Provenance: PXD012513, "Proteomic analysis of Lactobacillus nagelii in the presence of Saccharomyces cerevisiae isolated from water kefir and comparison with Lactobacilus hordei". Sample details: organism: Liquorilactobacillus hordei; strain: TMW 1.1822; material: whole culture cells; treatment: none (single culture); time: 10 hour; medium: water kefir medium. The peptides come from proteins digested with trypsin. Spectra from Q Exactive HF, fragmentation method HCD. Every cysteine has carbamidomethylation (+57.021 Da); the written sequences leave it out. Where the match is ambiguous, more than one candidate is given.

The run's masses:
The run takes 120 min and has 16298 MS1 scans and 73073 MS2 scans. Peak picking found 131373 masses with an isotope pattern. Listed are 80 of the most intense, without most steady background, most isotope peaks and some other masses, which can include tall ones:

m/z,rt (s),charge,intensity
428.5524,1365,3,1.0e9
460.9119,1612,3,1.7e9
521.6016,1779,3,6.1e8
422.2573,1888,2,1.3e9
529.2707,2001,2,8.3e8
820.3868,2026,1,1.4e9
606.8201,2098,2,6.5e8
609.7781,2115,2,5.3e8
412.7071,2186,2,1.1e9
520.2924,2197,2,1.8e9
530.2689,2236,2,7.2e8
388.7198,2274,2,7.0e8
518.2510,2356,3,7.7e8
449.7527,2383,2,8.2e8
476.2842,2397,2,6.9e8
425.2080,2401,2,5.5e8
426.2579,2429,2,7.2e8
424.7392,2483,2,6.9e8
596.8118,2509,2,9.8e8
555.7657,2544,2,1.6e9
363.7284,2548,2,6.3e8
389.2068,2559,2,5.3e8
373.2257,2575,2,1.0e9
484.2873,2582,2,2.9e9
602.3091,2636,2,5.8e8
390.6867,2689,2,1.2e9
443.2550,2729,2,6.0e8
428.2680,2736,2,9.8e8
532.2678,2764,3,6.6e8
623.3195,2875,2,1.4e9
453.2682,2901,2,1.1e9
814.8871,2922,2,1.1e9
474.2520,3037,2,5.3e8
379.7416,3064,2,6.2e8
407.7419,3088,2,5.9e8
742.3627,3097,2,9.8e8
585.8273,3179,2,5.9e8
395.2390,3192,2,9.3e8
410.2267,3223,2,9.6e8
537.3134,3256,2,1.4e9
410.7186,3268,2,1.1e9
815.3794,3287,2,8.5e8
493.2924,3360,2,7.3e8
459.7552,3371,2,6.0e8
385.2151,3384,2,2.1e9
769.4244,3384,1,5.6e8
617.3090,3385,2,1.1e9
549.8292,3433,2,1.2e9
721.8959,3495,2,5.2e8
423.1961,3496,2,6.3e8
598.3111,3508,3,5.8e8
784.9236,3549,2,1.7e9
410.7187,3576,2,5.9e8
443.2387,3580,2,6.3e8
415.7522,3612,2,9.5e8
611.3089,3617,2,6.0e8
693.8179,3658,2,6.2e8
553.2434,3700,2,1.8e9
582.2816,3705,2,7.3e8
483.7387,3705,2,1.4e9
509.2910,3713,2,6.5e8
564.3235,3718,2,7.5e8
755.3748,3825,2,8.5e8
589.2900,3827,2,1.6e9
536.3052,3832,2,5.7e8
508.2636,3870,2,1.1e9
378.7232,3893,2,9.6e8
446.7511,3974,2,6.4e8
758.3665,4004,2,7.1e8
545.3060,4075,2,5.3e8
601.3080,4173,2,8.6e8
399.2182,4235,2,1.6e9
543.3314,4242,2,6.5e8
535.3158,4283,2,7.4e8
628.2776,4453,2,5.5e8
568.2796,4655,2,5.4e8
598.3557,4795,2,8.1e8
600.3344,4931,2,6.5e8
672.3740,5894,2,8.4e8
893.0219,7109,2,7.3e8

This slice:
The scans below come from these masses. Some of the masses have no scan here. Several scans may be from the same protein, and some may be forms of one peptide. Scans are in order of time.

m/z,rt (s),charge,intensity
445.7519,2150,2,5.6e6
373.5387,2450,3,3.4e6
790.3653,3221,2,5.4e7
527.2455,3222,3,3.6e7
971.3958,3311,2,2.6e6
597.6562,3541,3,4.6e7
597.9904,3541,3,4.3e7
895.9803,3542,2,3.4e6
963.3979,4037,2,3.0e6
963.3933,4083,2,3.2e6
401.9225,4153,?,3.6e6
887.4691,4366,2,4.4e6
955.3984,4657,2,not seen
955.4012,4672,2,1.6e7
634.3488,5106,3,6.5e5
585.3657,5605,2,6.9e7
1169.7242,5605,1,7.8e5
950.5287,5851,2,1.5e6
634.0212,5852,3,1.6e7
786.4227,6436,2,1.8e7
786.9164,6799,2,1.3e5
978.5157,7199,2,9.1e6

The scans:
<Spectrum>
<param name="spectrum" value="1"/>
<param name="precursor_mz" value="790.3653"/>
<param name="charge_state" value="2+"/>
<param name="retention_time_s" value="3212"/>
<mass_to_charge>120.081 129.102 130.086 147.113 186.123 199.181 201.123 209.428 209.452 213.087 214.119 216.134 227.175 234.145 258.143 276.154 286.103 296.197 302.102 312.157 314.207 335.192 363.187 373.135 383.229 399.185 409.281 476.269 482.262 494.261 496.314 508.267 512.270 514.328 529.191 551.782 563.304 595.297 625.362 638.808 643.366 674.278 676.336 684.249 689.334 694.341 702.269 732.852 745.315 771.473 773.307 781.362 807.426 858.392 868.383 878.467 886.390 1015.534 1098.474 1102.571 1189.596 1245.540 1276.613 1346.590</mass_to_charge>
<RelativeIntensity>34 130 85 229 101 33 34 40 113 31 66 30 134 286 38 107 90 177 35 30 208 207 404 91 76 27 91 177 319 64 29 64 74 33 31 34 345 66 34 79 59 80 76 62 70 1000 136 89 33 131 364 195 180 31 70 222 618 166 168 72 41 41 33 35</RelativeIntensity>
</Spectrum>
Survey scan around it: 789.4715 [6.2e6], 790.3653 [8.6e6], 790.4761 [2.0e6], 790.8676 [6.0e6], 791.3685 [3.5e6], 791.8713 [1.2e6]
Explained peaks:
- y1, 147.113
- y2, 234.145
- y3, 335.192
- y4, 482.262
- y6, 694.341
- y7, 807.426
- y8, 878.467
- y9, 1015.534
- y9(2+), 508.267
- y10(2+), 551.782
- y11, 1189.596
- y11(2+), 595.297
- y12, 1276.613
- y12(2+), 638.808
- y13(2+), 689.334
- y14(2+), 732.852
- b7, 702.269
- b8, 773.307
- b9, 886.390
- b11, 1098.474
- b12, 1245.540
- b13, 1346.590
- y1-H2O, 129.102
- y1-NH3, 130.086
- y2-H2O, 216.134
- y6-H2O, 676.336
- b3-H2O, 286.103
- b4-H2O, 373.135
- b9-H2O, 868.383
- a7, 674.278
- a8, 745.315
- a9, 858.392
- precursor-H2O(2+), 781.362
- internal-PD, 213.087
- imm F, 120.081
Peptide: DSTSSSHAIPDFTSK (prob. 99%)

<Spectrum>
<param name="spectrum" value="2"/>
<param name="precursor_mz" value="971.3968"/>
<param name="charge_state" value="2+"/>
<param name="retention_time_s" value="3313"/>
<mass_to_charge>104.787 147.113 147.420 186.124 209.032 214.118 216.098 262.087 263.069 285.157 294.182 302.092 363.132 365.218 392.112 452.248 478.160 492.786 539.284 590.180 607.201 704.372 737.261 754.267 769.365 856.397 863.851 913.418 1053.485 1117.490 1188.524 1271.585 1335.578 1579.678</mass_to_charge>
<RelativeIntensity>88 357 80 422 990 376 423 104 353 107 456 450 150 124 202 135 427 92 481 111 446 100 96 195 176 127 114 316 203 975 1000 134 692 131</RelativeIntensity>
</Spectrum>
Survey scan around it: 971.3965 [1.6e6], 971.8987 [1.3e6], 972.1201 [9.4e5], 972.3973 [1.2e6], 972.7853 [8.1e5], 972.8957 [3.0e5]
Explained peaks:
- y1, 147.113
- y2, 294.182
- y3, 365.218
- y4, 452.248
- y5, 539.284
- y7, 769.365
- y8, 856.397
- y9, 913.418
- y11, 1117.490
- y12, 1188.524
- y13, 1335.578
- y15, 1579.678
- y16(2+), 863.851
- b2, 216.098
- b3, 363.132
- b4, 478.160
- b5, 607.201
- b6, 754.267
- y11-CH4SO, 1053.485
- y13-CH4SO, 1271.585
- b5-NH3, 590.180
- internal-NM[+15.9949], 262.087
- internal-M[+15.9949]D, 263.069
- internal-M[+15.9949]DE, 392.112
Peptide: TNM[+15.9949]DEFAM[+15.9949]GGSTESSAFK (prob. 99%)

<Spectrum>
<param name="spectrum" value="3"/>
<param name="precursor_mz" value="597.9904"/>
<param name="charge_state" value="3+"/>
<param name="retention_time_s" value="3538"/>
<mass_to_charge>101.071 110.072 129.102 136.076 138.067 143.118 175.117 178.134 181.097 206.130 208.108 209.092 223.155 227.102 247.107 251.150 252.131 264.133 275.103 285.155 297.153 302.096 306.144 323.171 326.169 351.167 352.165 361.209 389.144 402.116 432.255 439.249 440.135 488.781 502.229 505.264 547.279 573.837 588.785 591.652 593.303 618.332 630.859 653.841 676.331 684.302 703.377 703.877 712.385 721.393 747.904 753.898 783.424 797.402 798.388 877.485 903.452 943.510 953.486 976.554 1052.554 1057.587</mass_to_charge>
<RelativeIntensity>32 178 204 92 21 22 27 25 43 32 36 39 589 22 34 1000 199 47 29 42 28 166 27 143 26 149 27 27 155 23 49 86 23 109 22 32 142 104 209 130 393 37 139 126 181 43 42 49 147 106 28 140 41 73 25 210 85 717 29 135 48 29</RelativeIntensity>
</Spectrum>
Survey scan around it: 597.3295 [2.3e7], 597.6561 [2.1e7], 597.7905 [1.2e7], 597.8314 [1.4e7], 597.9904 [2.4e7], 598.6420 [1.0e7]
Explained peaks:
- y1, 175.117
- y5, 593.303
- y6, 721.393
- y6(2+), 361.209
- y8, 877.485
- y8(2+), 439.249
- y9, 976.554
- y9(2+), 488.781
- y11(2+), 573.837
- y12(2+), 630.859
- y13(2+), 712.385
- y14(2+), 747.904
- y15(2+), 783.424
- b3, 297.153
- y6-H2O, 703.377
- y13-NH3(2+), 703.877
- b2-H2O, 208.108
- b2-NH3, 209.092
- b4-NH3, 351.167
- b7-H2O, 684.302
- b8-H2O, 797.402
- b8-NH3, 798.388
- b10-H2O, 953.486
- b11-H2O, 1052.554
- a1, 101.071
- precursor-H2O(3+), 591.652
- internal-NGI, 285.155
- internal-AAY, 306.144
- imm Y, 136.076
Peptide: QPAAYNGIVGVKPTYGR with an M+1 precursor (prob. 99%)

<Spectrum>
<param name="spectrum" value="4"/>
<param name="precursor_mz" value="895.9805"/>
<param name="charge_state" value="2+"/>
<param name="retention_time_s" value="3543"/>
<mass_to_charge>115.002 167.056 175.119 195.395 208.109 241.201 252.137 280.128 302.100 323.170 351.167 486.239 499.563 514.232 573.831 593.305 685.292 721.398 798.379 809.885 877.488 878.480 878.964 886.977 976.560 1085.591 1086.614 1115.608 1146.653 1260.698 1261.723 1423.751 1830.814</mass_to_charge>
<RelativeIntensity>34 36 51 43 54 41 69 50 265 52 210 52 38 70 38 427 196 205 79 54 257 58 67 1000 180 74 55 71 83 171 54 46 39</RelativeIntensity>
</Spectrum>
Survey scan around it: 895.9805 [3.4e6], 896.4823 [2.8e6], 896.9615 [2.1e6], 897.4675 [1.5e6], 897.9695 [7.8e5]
Explained peaks:
- y1, 175.119
- y5, 593.305
- y6, 721.398
- y8, 877.488
- y9, 976.560
- y11, 1146.653
- y11(2+), 573.831
- y12, 1260.698
- y13, 1423.751
- b2-H2O, 208.109
- b3-NH3, 280.128
- b4-NH3, 351.167
- b5-NH3, 514.232
- b7-NH3, 685.292
- b8-NH3, 798.379
- precursor-H2O(2+), 886.977
Peptide: QPAAYNGIVGVKPTYGR (prob. 99%)

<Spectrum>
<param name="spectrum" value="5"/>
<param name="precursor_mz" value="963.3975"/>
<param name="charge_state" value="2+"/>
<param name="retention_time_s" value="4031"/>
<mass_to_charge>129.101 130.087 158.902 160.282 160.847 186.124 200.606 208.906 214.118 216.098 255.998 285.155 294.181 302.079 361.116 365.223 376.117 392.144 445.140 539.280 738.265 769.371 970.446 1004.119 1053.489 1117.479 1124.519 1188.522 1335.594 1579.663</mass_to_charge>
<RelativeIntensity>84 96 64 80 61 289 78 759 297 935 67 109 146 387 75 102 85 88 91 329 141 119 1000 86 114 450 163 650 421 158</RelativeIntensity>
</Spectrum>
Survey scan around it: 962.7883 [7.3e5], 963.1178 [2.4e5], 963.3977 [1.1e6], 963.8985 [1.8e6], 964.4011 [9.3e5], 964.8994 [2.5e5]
Compared with scan 2, the neutral mass is about 16.00 Da lighter. Recurring here: scan 2's y2, y3, y5, y7, y11, y12, y13 and y15. Moved by the same mass: scan 2's b6 to 738.265.
Explained peaks:
- y2, 294.181
- y3, 365.223
- y5, 539.280
- y7, 769.371
- y10, 970.446
- y11, 1117.479
- y12, 1188.522
- y13, 1335.594
- y15, 1579.663
- b2, 216.098
- b6, 738.265
- y1-H2O, 129.101
- y1-NH3, 130.087
- y11-CH4SO, 1053.489
- y12-CH4SO, 1124.519
- b4-NH3, 445.140
- internal-NMD, 361.116
- internal-MDE, 376.117
- internal-DEF, 392.144
Peptide: TNMDEFAM[+15.9949]GGSTESSAFK (prob. 99%)

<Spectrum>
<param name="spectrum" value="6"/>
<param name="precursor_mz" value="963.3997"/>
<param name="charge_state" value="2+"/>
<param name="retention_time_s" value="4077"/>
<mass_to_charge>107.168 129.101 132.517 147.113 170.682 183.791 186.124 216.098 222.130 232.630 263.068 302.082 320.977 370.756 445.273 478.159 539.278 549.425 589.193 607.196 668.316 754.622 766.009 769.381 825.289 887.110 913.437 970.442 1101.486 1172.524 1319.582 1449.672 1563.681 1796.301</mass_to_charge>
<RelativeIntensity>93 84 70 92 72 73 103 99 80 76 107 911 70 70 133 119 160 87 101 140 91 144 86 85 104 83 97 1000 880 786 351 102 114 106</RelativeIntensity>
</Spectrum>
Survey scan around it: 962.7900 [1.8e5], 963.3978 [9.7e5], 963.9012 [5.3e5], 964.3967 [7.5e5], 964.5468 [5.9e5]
Same precursor as scan 5. A modification may sit on another residue here, which would move the fragments between the two sites. Recurring here: scan 5's b2, y5, y7 and y10.
Explained peaks:
- y1, 147.113
- y5, 539.278
- y6, 668.316
- y7, 769.381
- y9, 913.437
- y10, 970.442
- y11, 1101.486
- y12, 1172.524
- y13, 1319.582
- y15, 1563.681
- b2, 216.098
- b4, 478.159
- b5, 607.196
- y1-H2O, 129.101
- b5-H2O, 589.193
- internal-M[+15.9949]D, 263.068
Peptide: TNM[+15.9949]DEFAMGGSTESSAFK (prob. 99%)

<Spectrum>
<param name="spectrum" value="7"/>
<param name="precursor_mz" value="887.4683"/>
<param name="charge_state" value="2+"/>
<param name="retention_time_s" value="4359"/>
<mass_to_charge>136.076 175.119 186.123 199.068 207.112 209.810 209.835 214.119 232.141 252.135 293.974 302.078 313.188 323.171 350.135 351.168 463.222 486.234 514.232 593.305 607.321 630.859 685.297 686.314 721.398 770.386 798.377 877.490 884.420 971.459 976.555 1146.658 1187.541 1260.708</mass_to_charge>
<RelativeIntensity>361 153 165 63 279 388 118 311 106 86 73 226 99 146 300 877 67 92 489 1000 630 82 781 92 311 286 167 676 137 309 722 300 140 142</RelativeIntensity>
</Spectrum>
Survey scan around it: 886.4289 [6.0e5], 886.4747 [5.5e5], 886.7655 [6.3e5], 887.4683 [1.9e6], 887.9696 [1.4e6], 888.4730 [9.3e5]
Relative to scan 4, this peptide measures about 17.02 Da lighter. Shared peaks include that scan's y1, y5, y6, y8, y9, y11 and y12.
Explained peaks:
- y1, 175.119
- y2, 232.141
- y5, 593.305
- y6, 721.398
- y8, 877.490
- y9, 976.555
- y11, 1146.658
- y12, 1260.708
- y12(2+), 630.859
- b4, 351.168
- b5, 514.232
- b7, 685.297
- b8, 798.377
- a3, 252.135
- a4, 323.171
- a5, 486.234
- a8, 770.386
- imm Y, 136.076
Peptide: [-17.0265]-QPAAYNGIVGVKPTYGR (prob. 99%)

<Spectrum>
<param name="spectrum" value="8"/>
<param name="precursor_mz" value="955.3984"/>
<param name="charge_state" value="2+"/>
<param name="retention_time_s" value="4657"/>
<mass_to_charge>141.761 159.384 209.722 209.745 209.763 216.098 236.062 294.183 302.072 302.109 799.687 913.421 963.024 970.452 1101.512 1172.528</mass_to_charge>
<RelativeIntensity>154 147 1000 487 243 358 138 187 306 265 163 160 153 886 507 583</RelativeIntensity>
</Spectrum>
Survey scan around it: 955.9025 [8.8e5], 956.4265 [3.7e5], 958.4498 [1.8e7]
Against scan 5, this peptide measures about 16.00 Da lighter. Shared peaks include that scan's b2, y2 and y10. Shifted by that mass: scan 5's y12 to 1172.528.
Explained peaks:
- y2, 294.183
- y9, 913.421
- y10, 970.452
- y12, 1172.528
- b2, 216.098
Peptide: TNMDEFAMGGSTESSAFK (prob. 90%)

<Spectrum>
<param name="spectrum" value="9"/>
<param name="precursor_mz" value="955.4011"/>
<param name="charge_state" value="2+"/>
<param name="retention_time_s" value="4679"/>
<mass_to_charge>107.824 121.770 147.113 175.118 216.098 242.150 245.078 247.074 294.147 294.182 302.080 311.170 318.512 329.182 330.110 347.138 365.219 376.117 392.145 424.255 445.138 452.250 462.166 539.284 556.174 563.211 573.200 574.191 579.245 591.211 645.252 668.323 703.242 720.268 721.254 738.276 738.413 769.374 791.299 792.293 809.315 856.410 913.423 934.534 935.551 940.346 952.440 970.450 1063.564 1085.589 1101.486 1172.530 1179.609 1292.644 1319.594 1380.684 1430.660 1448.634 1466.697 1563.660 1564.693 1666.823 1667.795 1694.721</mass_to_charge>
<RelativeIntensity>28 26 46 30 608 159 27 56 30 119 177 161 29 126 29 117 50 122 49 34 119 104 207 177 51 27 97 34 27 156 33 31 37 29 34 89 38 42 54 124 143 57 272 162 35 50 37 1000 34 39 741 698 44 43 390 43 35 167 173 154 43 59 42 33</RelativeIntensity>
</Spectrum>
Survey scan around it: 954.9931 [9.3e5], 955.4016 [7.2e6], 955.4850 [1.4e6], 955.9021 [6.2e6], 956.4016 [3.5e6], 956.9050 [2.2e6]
Same precursor as scan 8 and at about the same time. The peaks in common include scan 8's b2, y2, y9, y10 and y12.
Explained peaks:
- y1, 147.113
- y2, 294.182
- y3, 365.219
- y4, 452.250
- y5, 539.284
- y6, 668.323
- y7, 769.374
- y8, 856.410
- y9, 913.423
- y10, 970.450
- y11, 1101.486
- y12, 1172.530
- y13, 1319.594
- y14, 1448.634
- y15, 1563.660
- y16, 1694.721
- b2, 216.098
- b3, 347.138
- b4, 462.166
- b5, 591.211
- b6, 738.276
- b7, 809.315
- b8, 940.346
- y10-H2O, 952.440
- b3-NH3, 330.110
- b4-NH3, 445.138
- b5-H2O, 573.200
- b6-H2O, 720.268
- b6-NH3, 721.254
- b7-H2O, 791.299
- b7-NH3, 792.293
- a5, 563.211
- internal-DE, 245.078
- internal-MD, 247.074
- internal-MDE, 376.117
- internal-DEF, 392.145
Peptide: TNMDEFAMGGSTESSAFK (prob. 99%)

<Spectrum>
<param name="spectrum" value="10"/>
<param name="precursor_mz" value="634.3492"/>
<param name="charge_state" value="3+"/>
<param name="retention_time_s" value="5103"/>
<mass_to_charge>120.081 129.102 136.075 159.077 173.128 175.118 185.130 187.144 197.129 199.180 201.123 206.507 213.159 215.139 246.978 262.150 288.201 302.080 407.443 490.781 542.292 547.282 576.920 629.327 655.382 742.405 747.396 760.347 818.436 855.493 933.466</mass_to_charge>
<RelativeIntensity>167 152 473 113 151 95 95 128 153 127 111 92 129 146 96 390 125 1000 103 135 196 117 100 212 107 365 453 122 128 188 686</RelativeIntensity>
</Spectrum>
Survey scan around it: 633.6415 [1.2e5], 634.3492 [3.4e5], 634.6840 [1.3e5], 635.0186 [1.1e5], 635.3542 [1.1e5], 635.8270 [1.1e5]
Explained peaks:
- y1, 175.118
- y2, 262.150
- y5, 547.282
- y7, 747.396
- y8, 818.436
- y9, 933.466
- b2, 201.123
- b6, 629.327
- b7, 742.405
- b8, 855.493
- a2, 173.128
- internal-AI, 185.130
Peptide: TVKDNAILLN[+0.9840]AISGLDSR (prob. 90%)

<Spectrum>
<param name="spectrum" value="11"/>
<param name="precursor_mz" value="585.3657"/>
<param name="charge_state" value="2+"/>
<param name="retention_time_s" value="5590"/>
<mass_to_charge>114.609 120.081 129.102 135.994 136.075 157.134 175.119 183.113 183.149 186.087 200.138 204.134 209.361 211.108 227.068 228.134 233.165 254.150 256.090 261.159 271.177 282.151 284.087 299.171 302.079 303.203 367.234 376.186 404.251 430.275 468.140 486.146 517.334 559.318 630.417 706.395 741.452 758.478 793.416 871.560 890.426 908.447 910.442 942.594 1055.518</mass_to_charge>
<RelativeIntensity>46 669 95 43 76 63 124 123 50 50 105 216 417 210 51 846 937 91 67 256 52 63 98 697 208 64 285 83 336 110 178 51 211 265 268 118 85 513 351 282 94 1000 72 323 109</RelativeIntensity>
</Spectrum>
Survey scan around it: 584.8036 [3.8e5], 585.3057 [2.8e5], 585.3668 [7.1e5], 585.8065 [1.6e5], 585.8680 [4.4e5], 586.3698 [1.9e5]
Explained peaks:
- y2, 204.134
- y3, 303.203
- y4, 404.251
- y5, 517.334
- y6, 630.417
- y7, 758.478
- y8, 871.560
- y9, 942.594
- b2, 228.134
- b3, 299.171
- y1-H2O, 129.102
- y7-NH3, 741.452
- b2-NH3, 211.108
- a2, 200.138
- a3, 271.177
- internal-NA, 186.087
Peptide: LNALQIITVGK (prob. 99%)
Further peaks fit a co-eluting peptide: LFDSFEAALR, charge 2, m/z 584.80; its peaks: y1 175.119, b2 261.159, b3 376.186, y4 430.275, y5 559.318, y7 793.416, y8 908.447, y9 1055.518

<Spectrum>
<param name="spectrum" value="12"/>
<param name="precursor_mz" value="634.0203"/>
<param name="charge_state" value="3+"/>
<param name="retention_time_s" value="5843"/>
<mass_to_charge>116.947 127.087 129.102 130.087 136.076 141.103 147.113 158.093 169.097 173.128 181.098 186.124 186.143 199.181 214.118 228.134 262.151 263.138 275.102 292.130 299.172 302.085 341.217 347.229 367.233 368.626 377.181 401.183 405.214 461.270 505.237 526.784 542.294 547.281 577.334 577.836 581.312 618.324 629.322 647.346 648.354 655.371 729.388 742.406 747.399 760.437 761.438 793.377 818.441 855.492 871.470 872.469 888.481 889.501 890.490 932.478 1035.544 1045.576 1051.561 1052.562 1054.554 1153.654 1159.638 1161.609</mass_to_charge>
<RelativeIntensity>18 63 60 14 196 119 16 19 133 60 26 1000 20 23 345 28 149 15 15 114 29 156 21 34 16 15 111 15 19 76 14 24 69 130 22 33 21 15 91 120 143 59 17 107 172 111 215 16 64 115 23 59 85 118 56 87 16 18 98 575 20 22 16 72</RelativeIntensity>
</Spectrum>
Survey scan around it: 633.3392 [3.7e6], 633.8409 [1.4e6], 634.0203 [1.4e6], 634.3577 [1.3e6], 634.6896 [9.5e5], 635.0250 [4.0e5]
Relative to scan 10, the neutral mass is about 0.99 Da lighter. Shared peaks include that scan's b6, b7, b8, y2, y5, y7 and y8. Moved by the same mass: scan 10's y9 to 932.478.
Explained peaks:
- y2, 262.151
- y3, 377.181
- y5, 547.281
- y7, 747.399
- y8, 818.441
- y9, 932.478
- y10, 1045.576
- b6, 629.322
- b7, 742.406
- b8, 855.492
- b11, 1153.654
- b11(2+), 577.334
- y1-NH3, 158.093
- y7-H2O, 729.388
- a2, 173.128
- internal-NAI, 299.172
- internal-LLN, 341.217
Peptide: TVKDNAILLNAISGLDSR (prob. 99%)

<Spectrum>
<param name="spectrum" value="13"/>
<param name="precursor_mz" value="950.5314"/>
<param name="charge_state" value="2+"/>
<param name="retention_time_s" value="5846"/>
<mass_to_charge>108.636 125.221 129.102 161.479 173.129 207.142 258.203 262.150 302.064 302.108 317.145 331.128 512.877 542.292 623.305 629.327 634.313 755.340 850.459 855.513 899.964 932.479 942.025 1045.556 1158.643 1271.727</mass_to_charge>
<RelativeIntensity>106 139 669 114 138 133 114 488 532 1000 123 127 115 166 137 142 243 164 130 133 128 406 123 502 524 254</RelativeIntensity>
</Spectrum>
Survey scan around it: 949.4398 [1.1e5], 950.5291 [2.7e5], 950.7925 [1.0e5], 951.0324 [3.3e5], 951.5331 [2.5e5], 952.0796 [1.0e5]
The same neutral mass as scan 12, at another charge and at about the same time. Recurring here: scan 12's b6, y2, y9 and y10.
Explained peaks:
- y2, 262.150
- y6, 634.313
- y9, 932.479
- y10, 1045.556
- y11, 1158.643
- y12, 1271.727
- y16(2+), 850.459
- b6, 629.327
- a2, 173.129
Peptide: TVKDNAILLNAISGLDSR (prob. 90%)

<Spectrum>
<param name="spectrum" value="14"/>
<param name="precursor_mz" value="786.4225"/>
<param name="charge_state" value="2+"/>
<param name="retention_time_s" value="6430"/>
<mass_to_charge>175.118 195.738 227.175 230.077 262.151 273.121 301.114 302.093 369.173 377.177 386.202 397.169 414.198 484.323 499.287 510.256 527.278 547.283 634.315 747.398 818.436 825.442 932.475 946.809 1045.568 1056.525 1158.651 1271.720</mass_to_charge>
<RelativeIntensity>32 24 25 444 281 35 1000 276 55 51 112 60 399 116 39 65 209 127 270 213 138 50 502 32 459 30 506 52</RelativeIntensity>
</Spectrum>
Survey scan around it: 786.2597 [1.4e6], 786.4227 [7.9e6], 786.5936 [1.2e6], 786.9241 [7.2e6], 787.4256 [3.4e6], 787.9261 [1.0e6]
Against scan 12, the neutral mass is about 328.21 Da lighter. The peaks in common include scan 12's y2, y3, y5, y7, y8, y9 and y10. Shifted by that mass: that scan's b6 to 301.114 (b3 here), b7 to 414.198 (b4 here), b8 to 527.278 (b5 here), b11 to 825.442 (b8 here).
Explained peaks:
- y1, 175.118
- y2, 262.151
- y3, 377.177
- y5, 547.283
- y6, 634.315
- y7, 747.398
- y8, 818.436
- y9, 932.475
- y10, 1045.568
- y11, 1158.651
- y12, 1271.720
- b2, 230.077
- b3, 301.114
- b4, 414.198
- b5, 527.278
- b8, 825.442
- b4-NH3, 397.169
- b5-NH3, 510.256
- a3, 273.121
- a4, 386.202
- a5, 499.287
- internal-IL, 227.175
Peptide: DNAILLNAISGLDSR (prob. 99%)

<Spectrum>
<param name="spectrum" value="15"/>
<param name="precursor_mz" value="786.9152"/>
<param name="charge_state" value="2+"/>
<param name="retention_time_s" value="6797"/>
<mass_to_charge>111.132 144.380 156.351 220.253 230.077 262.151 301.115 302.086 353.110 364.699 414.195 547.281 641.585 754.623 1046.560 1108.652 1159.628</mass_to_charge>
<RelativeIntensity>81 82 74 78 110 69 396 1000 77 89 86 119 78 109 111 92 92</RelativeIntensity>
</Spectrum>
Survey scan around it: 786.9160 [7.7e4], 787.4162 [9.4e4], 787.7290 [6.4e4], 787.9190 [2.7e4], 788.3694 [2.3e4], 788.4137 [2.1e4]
Compared with scan 14, the neutral mass is about 0.99 Da heavier. Recurring here: scan 14's b2, b3, b4, y2 and y5. Shifted by that mass: scan 14's y10 to 1046.560, y11 to 1159.628.
Explained peaks:
- y2, 262.151
- y5, 547.281
- y10, 1046.560
- y11, 1159.628
- b2, 230.077
- b3, 301.115
- b4, 414.195
Peptide: DNAILLN[+0.9840]AISGLDSR (prob. 55%)

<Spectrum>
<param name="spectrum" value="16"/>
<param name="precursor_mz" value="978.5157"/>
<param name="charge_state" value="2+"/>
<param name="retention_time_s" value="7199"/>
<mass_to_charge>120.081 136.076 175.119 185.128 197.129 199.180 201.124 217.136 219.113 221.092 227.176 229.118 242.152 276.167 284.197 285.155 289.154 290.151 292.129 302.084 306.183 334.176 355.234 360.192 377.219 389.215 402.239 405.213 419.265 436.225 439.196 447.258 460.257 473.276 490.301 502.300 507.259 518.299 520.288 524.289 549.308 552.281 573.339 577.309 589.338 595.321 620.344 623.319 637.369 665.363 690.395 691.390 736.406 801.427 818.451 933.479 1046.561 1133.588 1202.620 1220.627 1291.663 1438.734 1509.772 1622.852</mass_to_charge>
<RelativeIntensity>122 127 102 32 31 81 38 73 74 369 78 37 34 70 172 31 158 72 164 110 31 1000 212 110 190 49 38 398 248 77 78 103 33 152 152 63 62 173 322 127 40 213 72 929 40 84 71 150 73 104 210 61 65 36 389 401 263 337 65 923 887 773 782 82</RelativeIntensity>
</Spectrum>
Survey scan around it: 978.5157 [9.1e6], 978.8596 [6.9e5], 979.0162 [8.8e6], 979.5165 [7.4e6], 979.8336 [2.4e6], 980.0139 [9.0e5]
Explained peaks:
- y1, 175.119
- y2, 276.167
- y4, 520.288
- y5, 577.309
- y6, 690.395
- y7, 818.451
- y8, 933.479
- y9, 1046.561
- y10, 1133.588
- y11, 1220.627
- y12, 1291.663
- y13, 1438.734
- y14, 1509.772
- y15, 1622.852
- b2, 221.092
- b3, 334.176
- b4, 447.258
- b5, 518.299
- b6, 665.363
- b7, 736.406
- y7-NH3, 801.427
- y11-H2O, 1202.620
- a3, 306.183
- a4, 419.265
- a5, 490.301
- a6, 637.369
- internal-IA, 185.128
- internal-LI-CO, 199.180
- internal-SL, 201.124
- internal-AF, 219.113
- internal-LI, 227.176
- internal-LD, 229.118
- internal-QI, 242.152
- internal-GLI, 284.197
- internal-AFA, 290.151
- internal-GLIA, 355.234
- imm F, 120.081
- imm Y, 136.076
Peptide: YGLIAFASSLDQIGPFTR (prob. 99%)

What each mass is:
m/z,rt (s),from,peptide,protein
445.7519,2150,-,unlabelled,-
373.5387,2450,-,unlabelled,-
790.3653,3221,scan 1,DSTSSSHAIPDFTSK,gatA
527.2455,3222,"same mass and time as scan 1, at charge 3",DSTSSSHAIPDFTSK,gatA
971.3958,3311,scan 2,TNM[+15.9949]DEFAM[+15.9949]GGSTESSAFK,gatA
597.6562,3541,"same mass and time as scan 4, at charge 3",QPAAYNGIVGVKPTYGR,gatA
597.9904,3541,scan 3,QPAAYNGIVGVKPTYGR with an M+1 precursor,gatA
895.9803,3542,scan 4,QPAAYNGIVGVKPTYGR,gatA
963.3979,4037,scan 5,TNMDEFAM[+15.9949]GGSTESSAFK,gatA
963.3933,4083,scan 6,TNM[+15.9949]DEFAMGGSTESSAFK,gatA
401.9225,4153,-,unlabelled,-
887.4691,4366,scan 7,[-17.0265]-QPAAYNGIVGVKPTYGR,gatA
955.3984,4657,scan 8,TNMDEFAMGGSTESSAFK,gatA
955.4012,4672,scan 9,TNMDEFAMGGSTESSAFK,gatA
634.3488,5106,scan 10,TVKDNAILLN[+0.9840]AISGLDSR,gatA
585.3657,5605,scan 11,LNALQIITVGK,gatA
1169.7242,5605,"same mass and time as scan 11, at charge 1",LNALQIITVGK,gatA
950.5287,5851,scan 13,TVKDNAILLNAISGLDSR,gatA
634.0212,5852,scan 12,TVKDNAILLNAISGLDSR,gatA
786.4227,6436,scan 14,DNAILLNAISGLDSR,gatA
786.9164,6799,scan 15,DNAILLN[+0.9840]AISGLDSR (uncertain),"gatA, if the peptide is right"
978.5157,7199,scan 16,YGLIAFASSLDQIGPFTR,gatA

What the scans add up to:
- Scans 1, 2, 3, 4, 5, 6, 7, 8, 9, 10, 11, 12, 13, 14 and 16: 7 peptides of Glutamyl-tRNA(Gln) amidotransferase subunit A (gatA, A0A3Q8C8M1, Liquorilactobacillus hordei). These scans cover residues 109-137, 179-195 and 199-249 of its 487 residues. Scan 15 may belong here too.